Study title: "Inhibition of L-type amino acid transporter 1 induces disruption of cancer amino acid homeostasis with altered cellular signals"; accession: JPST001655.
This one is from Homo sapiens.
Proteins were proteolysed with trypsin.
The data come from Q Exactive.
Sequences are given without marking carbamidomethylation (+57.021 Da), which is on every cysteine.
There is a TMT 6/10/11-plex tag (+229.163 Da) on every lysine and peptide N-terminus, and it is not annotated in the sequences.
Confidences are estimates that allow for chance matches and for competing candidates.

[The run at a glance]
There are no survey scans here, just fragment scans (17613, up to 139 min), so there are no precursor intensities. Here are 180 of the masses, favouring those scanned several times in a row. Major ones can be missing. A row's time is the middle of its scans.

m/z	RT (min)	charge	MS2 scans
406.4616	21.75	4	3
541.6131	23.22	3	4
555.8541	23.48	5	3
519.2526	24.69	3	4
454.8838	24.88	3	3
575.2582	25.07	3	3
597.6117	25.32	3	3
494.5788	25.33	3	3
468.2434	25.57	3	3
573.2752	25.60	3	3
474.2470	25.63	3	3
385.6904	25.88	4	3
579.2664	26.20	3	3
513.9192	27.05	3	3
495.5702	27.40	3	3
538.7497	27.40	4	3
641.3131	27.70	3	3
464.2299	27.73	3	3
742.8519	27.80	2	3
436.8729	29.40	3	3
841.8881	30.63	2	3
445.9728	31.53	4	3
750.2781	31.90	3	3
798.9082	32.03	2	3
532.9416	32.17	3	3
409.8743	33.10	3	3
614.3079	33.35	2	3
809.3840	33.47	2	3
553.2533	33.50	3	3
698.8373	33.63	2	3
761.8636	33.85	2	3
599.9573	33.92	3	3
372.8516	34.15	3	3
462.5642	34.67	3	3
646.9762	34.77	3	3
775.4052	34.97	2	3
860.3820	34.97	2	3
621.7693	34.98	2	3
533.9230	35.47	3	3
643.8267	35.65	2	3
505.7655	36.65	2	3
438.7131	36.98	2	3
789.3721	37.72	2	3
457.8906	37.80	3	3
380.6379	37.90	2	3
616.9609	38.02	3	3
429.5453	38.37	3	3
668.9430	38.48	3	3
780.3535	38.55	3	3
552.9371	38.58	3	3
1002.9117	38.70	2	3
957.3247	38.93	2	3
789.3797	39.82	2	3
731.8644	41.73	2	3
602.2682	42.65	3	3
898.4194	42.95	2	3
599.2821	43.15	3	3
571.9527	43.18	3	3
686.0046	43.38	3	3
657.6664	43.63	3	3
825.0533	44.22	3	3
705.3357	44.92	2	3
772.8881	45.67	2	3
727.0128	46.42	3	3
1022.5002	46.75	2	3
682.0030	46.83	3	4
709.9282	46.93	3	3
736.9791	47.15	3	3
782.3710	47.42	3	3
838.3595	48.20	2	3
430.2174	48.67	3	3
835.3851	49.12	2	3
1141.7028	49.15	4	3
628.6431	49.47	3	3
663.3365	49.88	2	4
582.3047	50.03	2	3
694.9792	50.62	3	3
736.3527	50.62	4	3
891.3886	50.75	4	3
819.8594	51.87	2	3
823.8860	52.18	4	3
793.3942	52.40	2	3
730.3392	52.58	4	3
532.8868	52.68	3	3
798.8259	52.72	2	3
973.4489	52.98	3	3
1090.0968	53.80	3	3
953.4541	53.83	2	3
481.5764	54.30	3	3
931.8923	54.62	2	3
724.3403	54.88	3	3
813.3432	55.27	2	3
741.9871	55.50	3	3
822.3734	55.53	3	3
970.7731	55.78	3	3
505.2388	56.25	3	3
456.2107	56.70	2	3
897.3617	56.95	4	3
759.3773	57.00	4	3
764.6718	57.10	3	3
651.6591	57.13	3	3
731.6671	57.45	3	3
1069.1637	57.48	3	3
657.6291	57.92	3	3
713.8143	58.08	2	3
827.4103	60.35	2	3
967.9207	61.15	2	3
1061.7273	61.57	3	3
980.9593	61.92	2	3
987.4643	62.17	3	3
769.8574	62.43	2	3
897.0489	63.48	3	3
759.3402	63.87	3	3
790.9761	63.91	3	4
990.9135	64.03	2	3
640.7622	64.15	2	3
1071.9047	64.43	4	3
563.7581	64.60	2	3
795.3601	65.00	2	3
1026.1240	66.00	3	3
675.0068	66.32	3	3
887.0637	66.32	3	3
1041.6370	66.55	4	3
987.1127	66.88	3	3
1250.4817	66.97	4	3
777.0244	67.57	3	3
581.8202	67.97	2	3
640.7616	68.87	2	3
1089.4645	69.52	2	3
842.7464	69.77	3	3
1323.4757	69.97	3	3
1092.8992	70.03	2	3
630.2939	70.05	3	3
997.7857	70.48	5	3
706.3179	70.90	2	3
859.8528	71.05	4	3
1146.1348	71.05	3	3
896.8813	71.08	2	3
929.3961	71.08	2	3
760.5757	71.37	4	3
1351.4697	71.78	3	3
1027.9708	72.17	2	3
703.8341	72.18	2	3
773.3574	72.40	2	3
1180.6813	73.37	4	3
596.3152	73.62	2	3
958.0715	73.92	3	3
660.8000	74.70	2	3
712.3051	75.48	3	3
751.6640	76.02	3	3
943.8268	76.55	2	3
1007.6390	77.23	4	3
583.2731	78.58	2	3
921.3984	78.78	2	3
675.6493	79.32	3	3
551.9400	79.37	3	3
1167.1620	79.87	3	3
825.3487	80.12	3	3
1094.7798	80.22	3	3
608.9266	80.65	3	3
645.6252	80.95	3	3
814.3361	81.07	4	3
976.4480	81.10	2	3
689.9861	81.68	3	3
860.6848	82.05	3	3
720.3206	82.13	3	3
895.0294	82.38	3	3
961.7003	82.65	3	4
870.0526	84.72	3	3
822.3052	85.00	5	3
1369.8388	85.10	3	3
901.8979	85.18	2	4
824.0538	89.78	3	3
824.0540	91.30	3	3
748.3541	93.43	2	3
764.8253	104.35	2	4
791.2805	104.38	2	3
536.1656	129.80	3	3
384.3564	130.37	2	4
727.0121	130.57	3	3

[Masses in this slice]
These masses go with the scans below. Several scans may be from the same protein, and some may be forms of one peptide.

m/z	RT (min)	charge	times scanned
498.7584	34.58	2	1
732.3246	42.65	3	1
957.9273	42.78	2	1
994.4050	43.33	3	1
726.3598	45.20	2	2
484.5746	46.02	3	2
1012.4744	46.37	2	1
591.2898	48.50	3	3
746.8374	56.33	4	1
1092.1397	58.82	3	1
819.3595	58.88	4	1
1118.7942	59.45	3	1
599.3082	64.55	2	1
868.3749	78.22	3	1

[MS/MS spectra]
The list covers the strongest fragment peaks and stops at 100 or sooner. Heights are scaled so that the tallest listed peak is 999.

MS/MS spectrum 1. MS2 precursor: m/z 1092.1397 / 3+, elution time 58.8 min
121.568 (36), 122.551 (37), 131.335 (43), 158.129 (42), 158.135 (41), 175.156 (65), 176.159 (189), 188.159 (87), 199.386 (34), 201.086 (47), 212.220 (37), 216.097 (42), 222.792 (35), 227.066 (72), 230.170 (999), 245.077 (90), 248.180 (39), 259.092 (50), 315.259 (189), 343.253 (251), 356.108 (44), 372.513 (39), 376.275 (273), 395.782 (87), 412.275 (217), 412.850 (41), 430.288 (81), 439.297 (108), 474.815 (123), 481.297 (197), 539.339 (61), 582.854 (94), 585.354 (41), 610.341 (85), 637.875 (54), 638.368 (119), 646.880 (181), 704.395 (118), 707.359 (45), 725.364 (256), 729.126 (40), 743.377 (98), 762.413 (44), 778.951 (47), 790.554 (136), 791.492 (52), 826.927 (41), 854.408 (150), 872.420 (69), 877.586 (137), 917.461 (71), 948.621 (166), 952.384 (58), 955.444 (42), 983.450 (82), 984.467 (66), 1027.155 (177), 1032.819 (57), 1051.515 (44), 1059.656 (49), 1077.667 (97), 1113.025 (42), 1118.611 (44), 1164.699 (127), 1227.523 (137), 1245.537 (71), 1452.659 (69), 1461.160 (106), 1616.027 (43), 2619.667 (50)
First choice: LSS[Phospho]EDEEEDEAEDDQS[Phospho]EASGKK [75%]; alternatively LS[Phospho]SEDEEEDEAEDDQS[Phospho]EASGKK [25%]
These differ only in where the modification sits.
Fragment ions, taking the likeliest candidate:
ion	m/z
cleaved tag	230.170
y1	376.275
b1	343.253
b2-18	412.275
a1	315.259
y5	948.621
y4	877.586
y3	790.554
y5^2	474.815
y4^2	439.297
b5-98	743.377
y6	1077.667
y3^2	395.782
b2	430.288
y13-98^2	917.461
b9-98	1245.537
b6-98	872.420
y6^2	539.339
b6-18	952.384
y8-98^2	637.875
y6-18	1059.656
int. ASG	216.097

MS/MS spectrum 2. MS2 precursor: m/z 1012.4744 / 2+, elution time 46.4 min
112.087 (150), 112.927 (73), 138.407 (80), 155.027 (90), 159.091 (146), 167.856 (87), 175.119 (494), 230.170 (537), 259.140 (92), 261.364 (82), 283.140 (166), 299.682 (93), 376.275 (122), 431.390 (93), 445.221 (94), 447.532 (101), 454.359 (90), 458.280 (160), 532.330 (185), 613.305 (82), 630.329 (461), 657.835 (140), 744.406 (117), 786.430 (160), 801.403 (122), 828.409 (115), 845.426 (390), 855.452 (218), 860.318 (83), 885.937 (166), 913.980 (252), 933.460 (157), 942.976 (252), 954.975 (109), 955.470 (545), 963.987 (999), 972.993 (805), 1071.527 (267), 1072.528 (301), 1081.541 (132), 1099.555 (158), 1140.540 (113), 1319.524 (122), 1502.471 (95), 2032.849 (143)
First choice: unknown

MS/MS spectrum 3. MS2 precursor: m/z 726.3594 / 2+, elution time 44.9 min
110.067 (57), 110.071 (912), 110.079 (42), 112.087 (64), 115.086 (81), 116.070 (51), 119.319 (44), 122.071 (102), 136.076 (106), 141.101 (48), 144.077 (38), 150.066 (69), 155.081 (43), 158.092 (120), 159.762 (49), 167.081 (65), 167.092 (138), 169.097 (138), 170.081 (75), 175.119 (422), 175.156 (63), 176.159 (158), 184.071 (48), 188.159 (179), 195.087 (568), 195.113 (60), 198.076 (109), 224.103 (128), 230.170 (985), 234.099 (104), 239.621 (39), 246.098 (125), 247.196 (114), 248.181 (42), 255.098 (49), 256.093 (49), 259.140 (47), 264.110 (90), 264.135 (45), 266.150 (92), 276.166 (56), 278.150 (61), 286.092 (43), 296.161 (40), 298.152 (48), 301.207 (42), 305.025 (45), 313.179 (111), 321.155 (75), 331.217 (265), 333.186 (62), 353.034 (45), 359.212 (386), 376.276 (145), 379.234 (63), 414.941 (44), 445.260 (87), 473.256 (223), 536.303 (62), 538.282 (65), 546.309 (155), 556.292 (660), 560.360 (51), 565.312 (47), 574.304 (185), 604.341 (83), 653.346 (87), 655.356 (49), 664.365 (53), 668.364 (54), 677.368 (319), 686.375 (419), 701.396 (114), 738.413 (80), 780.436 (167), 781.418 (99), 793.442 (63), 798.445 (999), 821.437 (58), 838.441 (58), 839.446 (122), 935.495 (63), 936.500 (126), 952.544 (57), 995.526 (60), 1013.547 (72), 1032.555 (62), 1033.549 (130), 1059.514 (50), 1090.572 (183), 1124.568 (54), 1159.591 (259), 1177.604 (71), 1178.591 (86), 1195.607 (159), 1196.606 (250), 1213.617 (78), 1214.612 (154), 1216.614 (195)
First choice: ENT[Phospho]PPALSGTR [98%]
Fragment ions:
ion	m/z
y8	798.445
cleaved tag	230.170
b3-98	556.292
y1	175.119
b1	359.212
precursor-98^2	677.368
a1	331.217
b2	473.256
y8-18	780.436
y1-17	158.092
y7	701.396
y8-17	781.418
int. PPA	266.150
a2	445.260
b4-98	653.346
y6	604.341
R-17 immonium	112.087
int. PPAL	379.234
y3	333.186
y10-98	995.526
b6-98	821.437
y2	276.166
y2-17	259.140

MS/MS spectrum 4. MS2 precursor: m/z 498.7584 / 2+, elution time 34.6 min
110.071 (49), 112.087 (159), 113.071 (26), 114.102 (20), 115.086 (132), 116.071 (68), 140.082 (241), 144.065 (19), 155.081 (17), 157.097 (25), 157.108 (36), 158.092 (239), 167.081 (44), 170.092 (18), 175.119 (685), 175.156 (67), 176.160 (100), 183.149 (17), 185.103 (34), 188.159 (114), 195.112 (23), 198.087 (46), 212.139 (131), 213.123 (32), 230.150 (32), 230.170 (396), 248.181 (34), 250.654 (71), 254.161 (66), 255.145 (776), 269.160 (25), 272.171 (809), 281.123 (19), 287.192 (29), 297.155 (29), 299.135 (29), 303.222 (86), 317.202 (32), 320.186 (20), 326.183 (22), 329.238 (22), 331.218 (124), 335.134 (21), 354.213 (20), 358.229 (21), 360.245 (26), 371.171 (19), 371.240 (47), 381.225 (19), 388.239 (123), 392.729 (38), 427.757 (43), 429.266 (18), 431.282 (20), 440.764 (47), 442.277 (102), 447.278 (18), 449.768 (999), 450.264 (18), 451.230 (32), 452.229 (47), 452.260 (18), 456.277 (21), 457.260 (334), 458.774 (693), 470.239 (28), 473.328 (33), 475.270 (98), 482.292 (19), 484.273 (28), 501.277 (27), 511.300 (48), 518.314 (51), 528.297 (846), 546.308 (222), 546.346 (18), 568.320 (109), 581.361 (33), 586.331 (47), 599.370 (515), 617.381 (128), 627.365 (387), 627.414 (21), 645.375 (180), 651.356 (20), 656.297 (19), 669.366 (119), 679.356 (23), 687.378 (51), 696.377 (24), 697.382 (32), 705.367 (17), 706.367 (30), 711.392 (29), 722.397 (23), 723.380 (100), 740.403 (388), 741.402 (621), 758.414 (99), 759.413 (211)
First choice: TGS[Phospho]AVPR [99%]
Fragment ions:
ion	m/z
precursor-98^2	449.768
b4-98	528.297
y2	272.171
y2-17	255.145
y1	175.119
cleaved tag	230.170
b5-98	627.365
b3-98	457.260
y1-17	158.092
R-17 immonium	112.087
b1	331.218
b2	388.239
y6-98	568.320
y4	442.277
a1	303.222
y2-18	254.161
y5-98	511.300
y3	371.240
y1-18	157.108
a2	360.245
y3-17	354.213

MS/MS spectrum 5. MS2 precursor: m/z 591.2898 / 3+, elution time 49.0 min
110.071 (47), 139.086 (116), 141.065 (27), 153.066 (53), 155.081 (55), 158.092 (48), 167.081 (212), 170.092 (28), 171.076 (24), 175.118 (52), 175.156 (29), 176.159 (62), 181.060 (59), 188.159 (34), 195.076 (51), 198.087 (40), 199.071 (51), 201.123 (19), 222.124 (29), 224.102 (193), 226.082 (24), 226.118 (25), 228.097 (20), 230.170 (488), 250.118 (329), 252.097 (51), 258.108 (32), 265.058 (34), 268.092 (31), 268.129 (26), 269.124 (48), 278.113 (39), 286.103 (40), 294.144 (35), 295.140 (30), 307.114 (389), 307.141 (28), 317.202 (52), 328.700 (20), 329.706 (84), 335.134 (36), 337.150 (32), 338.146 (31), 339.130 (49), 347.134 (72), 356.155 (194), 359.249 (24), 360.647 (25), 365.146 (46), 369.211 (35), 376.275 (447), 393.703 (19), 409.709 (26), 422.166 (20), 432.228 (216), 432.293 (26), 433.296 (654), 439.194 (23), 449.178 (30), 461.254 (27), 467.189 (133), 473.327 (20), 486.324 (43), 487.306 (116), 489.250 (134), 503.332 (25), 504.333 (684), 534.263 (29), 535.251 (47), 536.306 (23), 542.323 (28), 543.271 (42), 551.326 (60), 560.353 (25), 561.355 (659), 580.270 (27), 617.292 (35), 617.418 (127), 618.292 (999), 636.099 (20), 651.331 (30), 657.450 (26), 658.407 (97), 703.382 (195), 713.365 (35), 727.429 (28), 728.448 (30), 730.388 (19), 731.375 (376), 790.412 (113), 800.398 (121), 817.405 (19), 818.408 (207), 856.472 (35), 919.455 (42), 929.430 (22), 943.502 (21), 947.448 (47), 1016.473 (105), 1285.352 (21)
First choice: SN[Deamidated]GELS[Phospho]ESPGAGK [85%]; alternatively anything else [15%]
Fragment ions:
ion	m/z
b4	618.292
y3	504.333
y4	561.355
y2	433.296
cleaved tag	230.170
y1	376.275
b5	731.375
b2	432.228
a5	703.382
b3	489.250
b6-98	800.398
y3-17	487.306
b8-98	1016.473
y5	658.407
y5^2	329.706
int. PG	155.081
b1	317.202
y3-18	486.324
y7-18	856.472
b5-18	713.365
y6-18	727.429
a3	461.254
int. PGA	226.118
y1-17	359.249
y8-98	943.502

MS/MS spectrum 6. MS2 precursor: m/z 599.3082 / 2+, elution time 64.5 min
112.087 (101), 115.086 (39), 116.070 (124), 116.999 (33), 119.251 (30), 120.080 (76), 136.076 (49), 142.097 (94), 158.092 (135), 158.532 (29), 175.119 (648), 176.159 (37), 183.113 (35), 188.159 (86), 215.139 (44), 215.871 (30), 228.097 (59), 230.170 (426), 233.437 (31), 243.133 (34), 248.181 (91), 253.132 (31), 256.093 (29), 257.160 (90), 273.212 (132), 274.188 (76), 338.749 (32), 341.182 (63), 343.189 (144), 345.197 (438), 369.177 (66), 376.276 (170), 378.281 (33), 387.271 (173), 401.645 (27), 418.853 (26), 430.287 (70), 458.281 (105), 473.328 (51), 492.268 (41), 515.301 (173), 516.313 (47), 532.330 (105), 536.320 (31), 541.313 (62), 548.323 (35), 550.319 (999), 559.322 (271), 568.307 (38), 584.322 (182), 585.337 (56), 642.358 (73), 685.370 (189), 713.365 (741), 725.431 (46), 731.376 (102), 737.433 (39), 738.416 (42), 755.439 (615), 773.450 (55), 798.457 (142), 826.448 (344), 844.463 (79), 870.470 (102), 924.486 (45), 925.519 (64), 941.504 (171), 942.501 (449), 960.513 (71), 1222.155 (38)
First choice: DLGS[Phospho]ELVR [99%]
Fragment ions:
ion	m/z
precursor-98^2	550.319
b5-98	713.365
y1	175.119
y7-98	755.439
b1	345.197
cleaved tag	230.170
b6-98	826.448
b4-98	584.322
b3	515.301
y3	387.271
y1-17	158.092
b2	458.281
R-17 immonium	112.087
y2-17	257.160
y2	274.188
y6-98	642.358
a2	430.287
b7-98	925.519
y5-98	585.337
y4	516.313
int. EL-28	215.139
int. EL	243.133

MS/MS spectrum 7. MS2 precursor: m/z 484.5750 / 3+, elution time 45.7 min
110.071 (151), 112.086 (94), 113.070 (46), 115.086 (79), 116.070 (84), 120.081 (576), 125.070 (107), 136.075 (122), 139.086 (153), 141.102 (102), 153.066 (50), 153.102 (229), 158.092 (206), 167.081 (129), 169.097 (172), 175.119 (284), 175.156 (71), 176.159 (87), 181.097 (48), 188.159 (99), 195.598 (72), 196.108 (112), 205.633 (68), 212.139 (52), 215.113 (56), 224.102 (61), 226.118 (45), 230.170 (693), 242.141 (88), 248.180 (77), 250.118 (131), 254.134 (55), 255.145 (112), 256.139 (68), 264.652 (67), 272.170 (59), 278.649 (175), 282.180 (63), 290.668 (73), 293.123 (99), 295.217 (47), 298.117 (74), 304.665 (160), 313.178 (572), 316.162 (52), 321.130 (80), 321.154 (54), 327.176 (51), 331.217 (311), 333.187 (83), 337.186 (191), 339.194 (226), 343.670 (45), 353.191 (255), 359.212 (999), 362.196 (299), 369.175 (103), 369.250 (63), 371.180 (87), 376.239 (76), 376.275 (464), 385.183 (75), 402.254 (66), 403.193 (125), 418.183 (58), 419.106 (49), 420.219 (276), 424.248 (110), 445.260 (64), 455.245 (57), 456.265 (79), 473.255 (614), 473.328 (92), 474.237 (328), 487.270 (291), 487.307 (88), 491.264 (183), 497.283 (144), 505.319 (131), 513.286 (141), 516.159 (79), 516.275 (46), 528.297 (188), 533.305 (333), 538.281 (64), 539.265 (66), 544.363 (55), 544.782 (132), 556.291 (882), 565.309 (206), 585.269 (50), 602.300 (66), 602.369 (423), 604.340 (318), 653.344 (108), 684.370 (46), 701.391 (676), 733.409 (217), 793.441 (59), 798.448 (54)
Same neutral mass as scan 3, in a different charge state. Recurring here: that scan's b1, b2, y1, y3, y6, y7 and y8.
First choice: ENT[Phospho]PPALSGTR [99%]
Fragment ions:
ion	m/z
b1	359.212
b3-98	556.291
cleaved tag	230.170
y7	701.391
b2	473.255
y5	533.305
y6	604.340
a1	331.217
y1	175.119
y4	420.219
y1-17	158.092
y4-17	403.193
b4-98	653.344
R-17 immonium	112.086
y3	333.187
a2	445.260
int. PAL	282.180
b2-18	455.245
y8	798.448
y3-17	316.162
y5-17	516.275
y7-17	684.370

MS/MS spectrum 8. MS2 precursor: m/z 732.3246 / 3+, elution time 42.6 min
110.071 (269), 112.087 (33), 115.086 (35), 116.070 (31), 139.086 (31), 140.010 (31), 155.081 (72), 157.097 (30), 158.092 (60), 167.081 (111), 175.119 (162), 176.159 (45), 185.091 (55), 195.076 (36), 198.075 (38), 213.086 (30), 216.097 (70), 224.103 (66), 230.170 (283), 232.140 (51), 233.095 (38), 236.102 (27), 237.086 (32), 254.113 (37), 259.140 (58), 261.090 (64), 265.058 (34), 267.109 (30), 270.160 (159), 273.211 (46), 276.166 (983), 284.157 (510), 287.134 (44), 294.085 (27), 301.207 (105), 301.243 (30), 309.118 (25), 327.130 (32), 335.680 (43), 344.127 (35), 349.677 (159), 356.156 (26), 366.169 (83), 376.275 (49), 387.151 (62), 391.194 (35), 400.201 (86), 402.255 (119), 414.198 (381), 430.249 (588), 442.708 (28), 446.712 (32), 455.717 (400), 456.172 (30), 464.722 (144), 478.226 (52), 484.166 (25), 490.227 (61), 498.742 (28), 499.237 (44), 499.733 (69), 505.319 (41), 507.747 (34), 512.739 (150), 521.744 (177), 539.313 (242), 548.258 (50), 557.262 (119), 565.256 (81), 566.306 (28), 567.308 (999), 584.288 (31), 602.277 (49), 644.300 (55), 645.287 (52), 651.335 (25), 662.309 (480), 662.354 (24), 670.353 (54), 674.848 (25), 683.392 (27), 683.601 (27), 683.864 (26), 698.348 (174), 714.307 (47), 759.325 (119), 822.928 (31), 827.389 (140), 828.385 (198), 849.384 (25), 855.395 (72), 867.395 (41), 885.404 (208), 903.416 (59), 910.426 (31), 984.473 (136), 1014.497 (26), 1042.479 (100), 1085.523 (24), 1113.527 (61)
First choice: AEHMETNAVGPS[Phospho]PSSDTR [99%]
Fragment ions:
ion	m/z
b3	567.308
y2	276.166
b2	430.249
b3^2	284.157
y6	662.309
b6-18^2	455.717
b5^2	414.198
cleaved tag	230.170
H immonium	110.071
a3	539.313
y9-98	885.404
y8-98	828.385
b7^2	521.744
b4	698.348
y1	175.119
b4^2	349.677
b7-18^2	512.739
b6^2	464.722
b5	827.389
y10-98	984.473
b8^2	557.262
a2	402.255
int. PS-18	167.081
b1	301.207
b7	1042.479
y7-98^2	366.169
y5	565.256
int. GP	155.081
int. TN	216.097
int. ME	261.090
int. PSSD	387.151
b8	1113.527
y1-17	158.092
y2-17	259.140
int. PS	185.091
y6-18	644.300
a4	670.353
y6-17	645.287
y4	478.226
b8-18^2	548.258
a1	273.211
int. TNA	287.134
int. ME-28	233.095
y3	391.194
int. PS[Phospho]	265.058
R-17 immonium	112.087
b6-18	910.426
int. EH	267.109
int. VG	157.097
a8	1085.523

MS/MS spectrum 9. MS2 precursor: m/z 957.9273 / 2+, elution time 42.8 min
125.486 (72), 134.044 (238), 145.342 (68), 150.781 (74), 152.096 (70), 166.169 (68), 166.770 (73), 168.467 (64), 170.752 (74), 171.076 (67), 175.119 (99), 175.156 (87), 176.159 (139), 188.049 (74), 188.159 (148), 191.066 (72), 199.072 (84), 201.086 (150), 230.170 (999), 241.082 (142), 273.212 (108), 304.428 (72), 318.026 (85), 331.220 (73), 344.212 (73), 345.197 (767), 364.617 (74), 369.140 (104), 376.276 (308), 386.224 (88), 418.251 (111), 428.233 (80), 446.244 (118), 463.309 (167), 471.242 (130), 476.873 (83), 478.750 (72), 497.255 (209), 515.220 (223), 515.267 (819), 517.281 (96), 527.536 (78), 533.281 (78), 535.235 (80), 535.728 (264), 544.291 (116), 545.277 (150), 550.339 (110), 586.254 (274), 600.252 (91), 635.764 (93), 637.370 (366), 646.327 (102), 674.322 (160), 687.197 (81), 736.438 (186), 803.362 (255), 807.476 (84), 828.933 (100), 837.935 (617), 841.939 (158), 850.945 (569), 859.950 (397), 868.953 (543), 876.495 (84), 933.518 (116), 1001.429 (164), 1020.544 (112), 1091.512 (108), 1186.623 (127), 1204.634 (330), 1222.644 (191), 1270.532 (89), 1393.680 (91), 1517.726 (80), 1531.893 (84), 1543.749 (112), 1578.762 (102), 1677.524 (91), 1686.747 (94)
First choice: DTS[Phospho]PSSGS[Phospho]AVSSSK [85%]; alternatively DTS[Phospho]PSS[Phospho]GSAVSSSK [5%]
These differ only in where the modification sits.
Fragment ions, taking the likeliest candidate:
ion	m/z
cleaved tag	230.170
b3-98	515.267
b1	345.197
y4	637.370
y11-98	1204.634
y1	376.276
y5	736.438
y2	463.309
b2	446.244
y8-98	933.518
y9-98	1020.544
a2	418.251
y3	550.339
y7-98	876.495
y6	807.476
b2-18	428.233

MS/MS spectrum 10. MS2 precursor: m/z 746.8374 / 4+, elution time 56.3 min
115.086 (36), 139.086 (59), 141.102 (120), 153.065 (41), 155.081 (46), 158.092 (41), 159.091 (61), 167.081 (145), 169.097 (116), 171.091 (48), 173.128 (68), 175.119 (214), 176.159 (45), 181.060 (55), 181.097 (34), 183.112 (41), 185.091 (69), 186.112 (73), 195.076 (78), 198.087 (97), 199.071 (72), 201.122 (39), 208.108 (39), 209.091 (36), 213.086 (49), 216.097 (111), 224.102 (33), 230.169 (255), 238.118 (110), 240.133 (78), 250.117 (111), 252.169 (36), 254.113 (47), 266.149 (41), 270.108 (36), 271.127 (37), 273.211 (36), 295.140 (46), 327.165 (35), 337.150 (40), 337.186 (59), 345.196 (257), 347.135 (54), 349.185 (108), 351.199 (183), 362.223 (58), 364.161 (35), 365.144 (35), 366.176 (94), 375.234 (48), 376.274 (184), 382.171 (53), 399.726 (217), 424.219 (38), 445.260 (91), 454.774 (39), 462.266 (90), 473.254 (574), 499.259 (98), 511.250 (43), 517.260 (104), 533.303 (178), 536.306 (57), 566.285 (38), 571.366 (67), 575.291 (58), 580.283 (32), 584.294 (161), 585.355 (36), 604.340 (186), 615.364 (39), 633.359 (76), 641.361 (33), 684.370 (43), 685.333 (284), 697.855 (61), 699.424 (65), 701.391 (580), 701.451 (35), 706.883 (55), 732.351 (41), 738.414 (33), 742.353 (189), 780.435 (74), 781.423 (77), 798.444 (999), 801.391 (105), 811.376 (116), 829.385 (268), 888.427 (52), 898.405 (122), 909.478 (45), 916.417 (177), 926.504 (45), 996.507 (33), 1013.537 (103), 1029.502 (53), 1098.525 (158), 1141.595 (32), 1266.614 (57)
First choice: DQPDGSSLS[Phospho]PAQS[Phospho]PSQSQPPAASSLR [85%]; alternatively DQPDGSSLS[Phospho]PAQSPS[Phospho]QSQPPAASSLR [10%]
These differ only in where the modification sits.
Fragment ions, taking the likeliest candidate:
ion	m/z
y8	798.444
y7	701.391
b2	473.254
b4	685.333
b6	829.385
b1	345.196
cleaved tag	230.169
y8^2	399.726
y1	175.119
b5	742.353
y6	604.340
y7^2	351.199
y5	533.303
b7	916.417
b9-98	1098.525
int. PS-18	167.081
b7-18	898.405
int. PA-28	141.102
int. PA	169.097
b6-18	811.376
int. SQ	216.097
a6	801.391
y10	1013.537
int. SQ-18	198.087
a2	445.260
y4	462.266
int. PAA	240.133
y8-17	781.423
y8-18	780.435
int. PS	185.091
int. SL-28	173.128
y14-98^2	697.855
int. PPAA	337.186
b11-98	1266.614
b8	1029.502
a7	888.427
int. PD	213.086
y3	375.234
y9	926.504
y9-17	909.478
y7-17	684.370
int. PPAASS	511.250
int. SL-18	183.112
int. PPA	266.149
y1-17	158.092
int. SL	201.122
int. PPAAS	424.219
int. PDG	270.108
int. PAAS	327.165
y10-17	996.507
y11	1141.595

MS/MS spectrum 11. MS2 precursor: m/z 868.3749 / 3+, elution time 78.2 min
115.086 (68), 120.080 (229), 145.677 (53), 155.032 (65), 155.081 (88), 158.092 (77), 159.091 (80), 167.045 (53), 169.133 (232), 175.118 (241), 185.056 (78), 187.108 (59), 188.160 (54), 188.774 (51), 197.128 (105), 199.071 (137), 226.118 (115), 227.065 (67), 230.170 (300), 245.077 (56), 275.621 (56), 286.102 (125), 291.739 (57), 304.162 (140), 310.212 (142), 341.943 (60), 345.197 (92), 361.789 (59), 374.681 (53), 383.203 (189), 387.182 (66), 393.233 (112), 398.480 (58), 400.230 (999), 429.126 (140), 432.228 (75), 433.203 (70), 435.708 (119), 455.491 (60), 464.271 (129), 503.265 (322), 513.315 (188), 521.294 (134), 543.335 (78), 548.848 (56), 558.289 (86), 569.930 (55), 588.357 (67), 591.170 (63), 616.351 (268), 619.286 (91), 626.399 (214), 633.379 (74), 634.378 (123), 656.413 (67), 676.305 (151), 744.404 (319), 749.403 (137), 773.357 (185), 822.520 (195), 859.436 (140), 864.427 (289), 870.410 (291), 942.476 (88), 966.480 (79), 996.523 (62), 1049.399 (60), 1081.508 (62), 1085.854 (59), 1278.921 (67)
First choice: YAGLDDTDS[Phospho]EDELPPGWEER [70%]; alternatively YAGLDDT[Phospho]DSEDELPPGWEER [30%]
These differ only in where the modification sits.
Fragment ions, taking the likeliest candidate:
ion	m/z
cleaved tag	230.170
y7	870.410
b6	864.427
y1	175.118
y6	773.357
y5	676.305
y2	304.162
b5	749.403
b3	521.294
b2	464.271
b4	634.378
y7^2	435.708
b1	393.233
y4	619.286
W immonium	159.091
y1-17	158.092
y3	433.203
y6^2	387.182

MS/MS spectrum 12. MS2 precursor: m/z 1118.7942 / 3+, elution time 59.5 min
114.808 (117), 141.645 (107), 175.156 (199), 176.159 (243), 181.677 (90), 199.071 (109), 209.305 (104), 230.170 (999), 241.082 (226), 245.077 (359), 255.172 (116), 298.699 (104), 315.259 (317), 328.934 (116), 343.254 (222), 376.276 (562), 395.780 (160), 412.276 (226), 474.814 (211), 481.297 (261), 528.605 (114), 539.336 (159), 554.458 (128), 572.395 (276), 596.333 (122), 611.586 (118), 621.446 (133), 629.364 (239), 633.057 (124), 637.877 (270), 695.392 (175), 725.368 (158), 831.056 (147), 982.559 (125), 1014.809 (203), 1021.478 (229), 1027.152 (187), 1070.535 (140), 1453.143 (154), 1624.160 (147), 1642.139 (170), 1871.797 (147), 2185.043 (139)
First choice: LS[Phospho]S[Phospho]EDEEEDEAEDDQS[Phospho]EASGKK [55%]; alternatively LS[Phospho]S[Phospho]EDEEEDEAEDDQSEAS[Phospho]GKK [30%]; alternatively anything else [15%]
These differ only in where the modification sits.
Fragment ions, taking the likeliest candidate:
ion	m/z
cleaved tag	230.170
y1	376.276
a1	315.259
y8-98^2	637.877
b2-98	412.276
b1	343.254
y5^2	474.814
y9-98^2	695.392
y3^2	395.780
y6^2	539.336

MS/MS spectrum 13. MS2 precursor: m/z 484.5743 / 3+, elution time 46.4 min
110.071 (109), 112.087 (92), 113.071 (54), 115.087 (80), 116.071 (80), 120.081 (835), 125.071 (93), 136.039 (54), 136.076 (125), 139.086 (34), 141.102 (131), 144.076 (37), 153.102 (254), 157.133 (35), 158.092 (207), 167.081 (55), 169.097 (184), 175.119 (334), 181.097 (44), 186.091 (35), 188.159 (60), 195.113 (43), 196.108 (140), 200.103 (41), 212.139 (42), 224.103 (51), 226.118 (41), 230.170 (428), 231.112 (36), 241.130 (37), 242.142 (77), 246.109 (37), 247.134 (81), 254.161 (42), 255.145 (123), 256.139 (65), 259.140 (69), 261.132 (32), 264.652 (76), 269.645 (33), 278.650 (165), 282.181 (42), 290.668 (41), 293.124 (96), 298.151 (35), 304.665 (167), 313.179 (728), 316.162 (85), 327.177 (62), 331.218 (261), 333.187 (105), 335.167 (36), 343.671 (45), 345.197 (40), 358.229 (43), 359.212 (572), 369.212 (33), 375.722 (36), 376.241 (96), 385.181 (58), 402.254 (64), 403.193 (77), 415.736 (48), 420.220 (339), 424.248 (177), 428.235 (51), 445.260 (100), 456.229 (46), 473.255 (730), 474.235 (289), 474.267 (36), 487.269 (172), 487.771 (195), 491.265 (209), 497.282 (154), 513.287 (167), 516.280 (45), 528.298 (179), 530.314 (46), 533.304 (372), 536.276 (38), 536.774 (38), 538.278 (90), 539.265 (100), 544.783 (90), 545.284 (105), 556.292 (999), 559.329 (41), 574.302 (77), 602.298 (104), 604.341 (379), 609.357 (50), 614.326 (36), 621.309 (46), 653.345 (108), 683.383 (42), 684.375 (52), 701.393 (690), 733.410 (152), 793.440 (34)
Same precursor as scan 7. Shared peaks include that scan's b1, b2, y1, y3, y4, y5, y6 and y7.
First choice: ENT[Phospho]PPALSGTR [99%]
Fragment ions:
ion	m/z
b3-98	556.292
b2	473.255
y7	701.393
b1	359.212
cleaved tag	230.170
y6	604.341
y5	533.304
y4	420.220
y1	175.119
a1	331.218
y1-17	158.092
int. PA	169.097
int. PA-28	141.102
b4-98	653.345
y3	333.187
a2	445.260
R-17 immonium	112.087
y3-17	316.162
y4-17	403.193
y2-17	259.140
b2-17	456.229
y5-17	516.280
int. PP	195.113
y7-18	683.383
int. PAL	282.181
int. SGT	246.109
int. PALS	369.212

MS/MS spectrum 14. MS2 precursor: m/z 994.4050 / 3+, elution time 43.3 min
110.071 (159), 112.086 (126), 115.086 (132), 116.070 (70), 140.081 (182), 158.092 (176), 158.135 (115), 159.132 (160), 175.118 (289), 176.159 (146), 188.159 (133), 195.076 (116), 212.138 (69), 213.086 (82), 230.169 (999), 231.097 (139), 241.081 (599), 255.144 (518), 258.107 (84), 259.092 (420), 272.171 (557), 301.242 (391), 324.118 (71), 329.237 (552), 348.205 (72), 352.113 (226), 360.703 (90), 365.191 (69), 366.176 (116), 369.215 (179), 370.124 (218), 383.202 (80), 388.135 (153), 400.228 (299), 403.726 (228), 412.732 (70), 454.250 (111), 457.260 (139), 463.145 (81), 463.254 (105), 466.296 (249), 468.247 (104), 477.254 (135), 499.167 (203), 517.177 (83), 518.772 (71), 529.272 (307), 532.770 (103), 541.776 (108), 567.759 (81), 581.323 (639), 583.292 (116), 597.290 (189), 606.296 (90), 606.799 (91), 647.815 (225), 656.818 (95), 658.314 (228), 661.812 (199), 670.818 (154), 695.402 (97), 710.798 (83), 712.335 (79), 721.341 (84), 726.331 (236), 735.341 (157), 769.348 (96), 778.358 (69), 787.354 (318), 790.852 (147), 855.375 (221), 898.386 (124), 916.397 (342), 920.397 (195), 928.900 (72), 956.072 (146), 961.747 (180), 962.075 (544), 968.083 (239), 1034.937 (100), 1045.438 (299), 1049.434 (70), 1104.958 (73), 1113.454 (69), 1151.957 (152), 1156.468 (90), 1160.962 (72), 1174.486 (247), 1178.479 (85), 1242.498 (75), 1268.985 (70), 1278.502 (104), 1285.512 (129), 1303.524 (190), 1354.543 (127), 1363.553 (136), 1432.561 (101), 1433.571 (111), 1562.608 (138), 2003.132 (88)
First choice: VHDRS[Phospho]EEEEEEEEEEEEEQPR [99%]
Fragment ions:
ion	m/z
cleaved tag	230.169
b3	581.323
int. EE-18	241.081
y2	272.171
b1	329.237
precursor-98^3+i	962.075
y2-17	255.144
int. EE	259.092
a1	301.242
y7	916.397
y6	787.354
y4	529.272
y8	1045.438
y3	400.228
y1	175.118
b2	466.296
y9	1174.486
b10-98^2	726.331
b5-98^2	403.726
y5	658.314
b12-98^2	855.375
int. EEE-18	370.124
b9-98^2	661.812
y10	1303.524
b8-98^2	597.290
precursor-98^3	961.747
b4^2	369.215
y1-17	158.092
H immonium	110.071
int. EEE	388.135
y18-98^2	1151.957
b11-98^2	790.852
int. EE-28	231.097
y10-18	1285.512
R-17 immonium	112.086
y7-18	898.386
y11+i	1433.571
b6-98^2	468.247
b7-98^2	532.770
y11	1432.561
y6-18	769.348
y9-18	1156.468
b4-17^2	360.703
int. EQ	258.107
int. EEEE	517.177
b9^2	710.798
y3-17	383.202
b18-98^2	1242.498
b16-98^2	1113.454

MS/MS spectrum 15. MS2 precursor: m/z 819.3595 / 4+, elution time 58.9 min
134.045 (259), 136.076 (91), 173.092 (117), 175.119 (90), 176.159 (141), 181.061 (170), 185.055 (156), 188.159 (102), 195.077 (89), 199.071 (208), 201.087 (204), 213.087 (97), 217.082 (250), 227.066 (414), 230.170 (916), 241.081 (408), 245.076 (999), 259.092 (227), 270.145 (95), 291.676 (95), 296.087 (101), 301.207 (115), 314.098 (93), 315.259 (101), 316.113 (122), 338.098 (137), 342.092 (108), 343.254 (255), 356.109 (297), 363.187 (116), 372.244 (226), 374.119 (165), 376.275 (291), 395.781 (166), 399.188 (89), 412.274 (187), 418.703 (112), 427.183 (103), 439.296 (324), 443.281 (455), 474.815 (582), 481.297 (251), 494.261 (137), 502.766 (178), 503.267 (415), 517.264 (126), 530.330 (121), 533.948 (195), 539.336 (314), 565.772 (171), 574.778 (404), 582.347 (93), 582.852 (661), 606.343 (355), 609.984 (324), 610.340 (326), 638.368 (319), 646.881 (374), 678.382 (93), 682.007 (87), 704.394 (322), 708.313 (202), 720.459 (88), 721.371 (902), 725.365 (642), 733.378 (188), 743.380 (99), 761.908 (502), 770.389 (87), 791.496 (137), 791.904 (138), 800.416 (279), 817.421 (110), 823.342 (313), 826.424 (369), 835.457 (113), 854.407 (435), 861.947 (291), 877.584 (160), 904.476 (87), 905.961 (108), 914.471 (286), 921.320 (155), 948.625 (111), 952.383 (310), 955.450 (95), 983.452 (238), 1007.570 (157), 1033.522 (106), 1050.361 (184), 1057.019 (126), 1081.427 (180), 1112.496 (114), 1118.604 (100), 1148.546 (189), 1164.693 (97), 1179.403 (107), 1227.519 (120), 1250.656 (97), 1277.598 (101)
First choice: LS[Phospho]S[Phospho]EDEEEDEAEDDQSEASGKK [99%]
Fragment ions:
ion	m/z
cleaved tag	230.170
y7^2	582.852
y5^2	474.815
y10^2	761.908
y8^2	646.881
y11^2	826.424
y4^2	439.296
y9^2	704.394
y8-17^2	638.368
y6^2	539.336
b5-98	823.342
b6-98	952.383
int. EDE-18	356.109
y1	376.275
y12^2	861.947
b1	343.254
b4-98	708.313
b2-98	412.274
b6	1050.361
b7-98	1081.427
y3^2	395.781
int. EDE	374.119
y4	877.584
b5	921.320
int. DEA	316.113
y6-18^2	530.330
y5	948.625
y11-18^2	817.421
b7	1179.403
a1	315.259
y7	1164.693

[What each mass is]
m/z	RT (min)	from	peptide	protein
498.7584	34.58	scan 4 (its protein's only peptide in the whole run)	TGS[Phospho]AVPR	THOP1 (rests on one peptide)
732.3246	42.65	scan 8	AEHMETNAVGPS[Phospho]PSSDTR	MPRIP
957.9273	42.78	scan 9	DTS[Phospho]PSSGS[Phospho]AVSSSK (site uncertain)	PPHLN1
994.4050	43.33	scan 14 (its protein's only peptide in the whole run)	VHDRS[Phospho]EEEEEEEEEEEEEQPR	DCAF8 (rests on one peptide)
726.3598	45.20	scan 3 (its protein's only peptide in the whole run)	ENT[Phospho]PPALSGTR	RRM2 (rests on one peptide)
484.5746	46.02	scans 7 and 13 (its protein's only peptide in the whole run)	ENT[Phospho]PPALSGTR	RRM2 (rests on one peptide)
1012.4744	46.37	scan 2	no label	-
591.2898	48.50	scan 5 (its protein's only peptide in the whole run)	SN[Deamidated]GELS[Phospho]ESPGAGK	BPTF (rests on one peptide)
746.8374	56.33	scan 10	DQPDGSSLS[Phospho]PAQS[Phospho]PSQSQPPAASSLR (site uncertain)	MPRIP
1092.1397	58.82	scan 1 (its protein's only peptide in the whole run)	LSS[Phospho]EDEEEDEAEDDQS[Phospho]EASGKK (site uncertain)	NGDN (rests on one peptide)
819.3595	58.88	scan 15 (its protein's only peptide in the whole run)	LS[Phospho]S[Phospho]EDEEEDEAEDDQSEASGKK	NGDN (rests on one peptide)
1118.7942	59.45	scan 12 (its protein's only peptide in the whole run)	LS[Phospho]S[Phospho]EDEEEDEAEDDQS[Phospho]EASGKK (site uncertain)	NGDN (rests on one peptide)
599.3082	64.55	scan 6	DLGS[Phospho]ELVR	MET
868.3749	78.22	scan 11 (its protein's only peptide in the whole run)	YAGLDDTDS[Phospho]EDELPPGWEER (site uncertain)	WWOX (rests on one peptide)

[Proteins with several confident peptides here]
- Scans 8 and 10: 2 peptides of Myosin phosphatase Rho-interacting protein (MPRIP, Q6WCQ1). These scans cover residues 212-237 and 315-332 of its 1025 residues.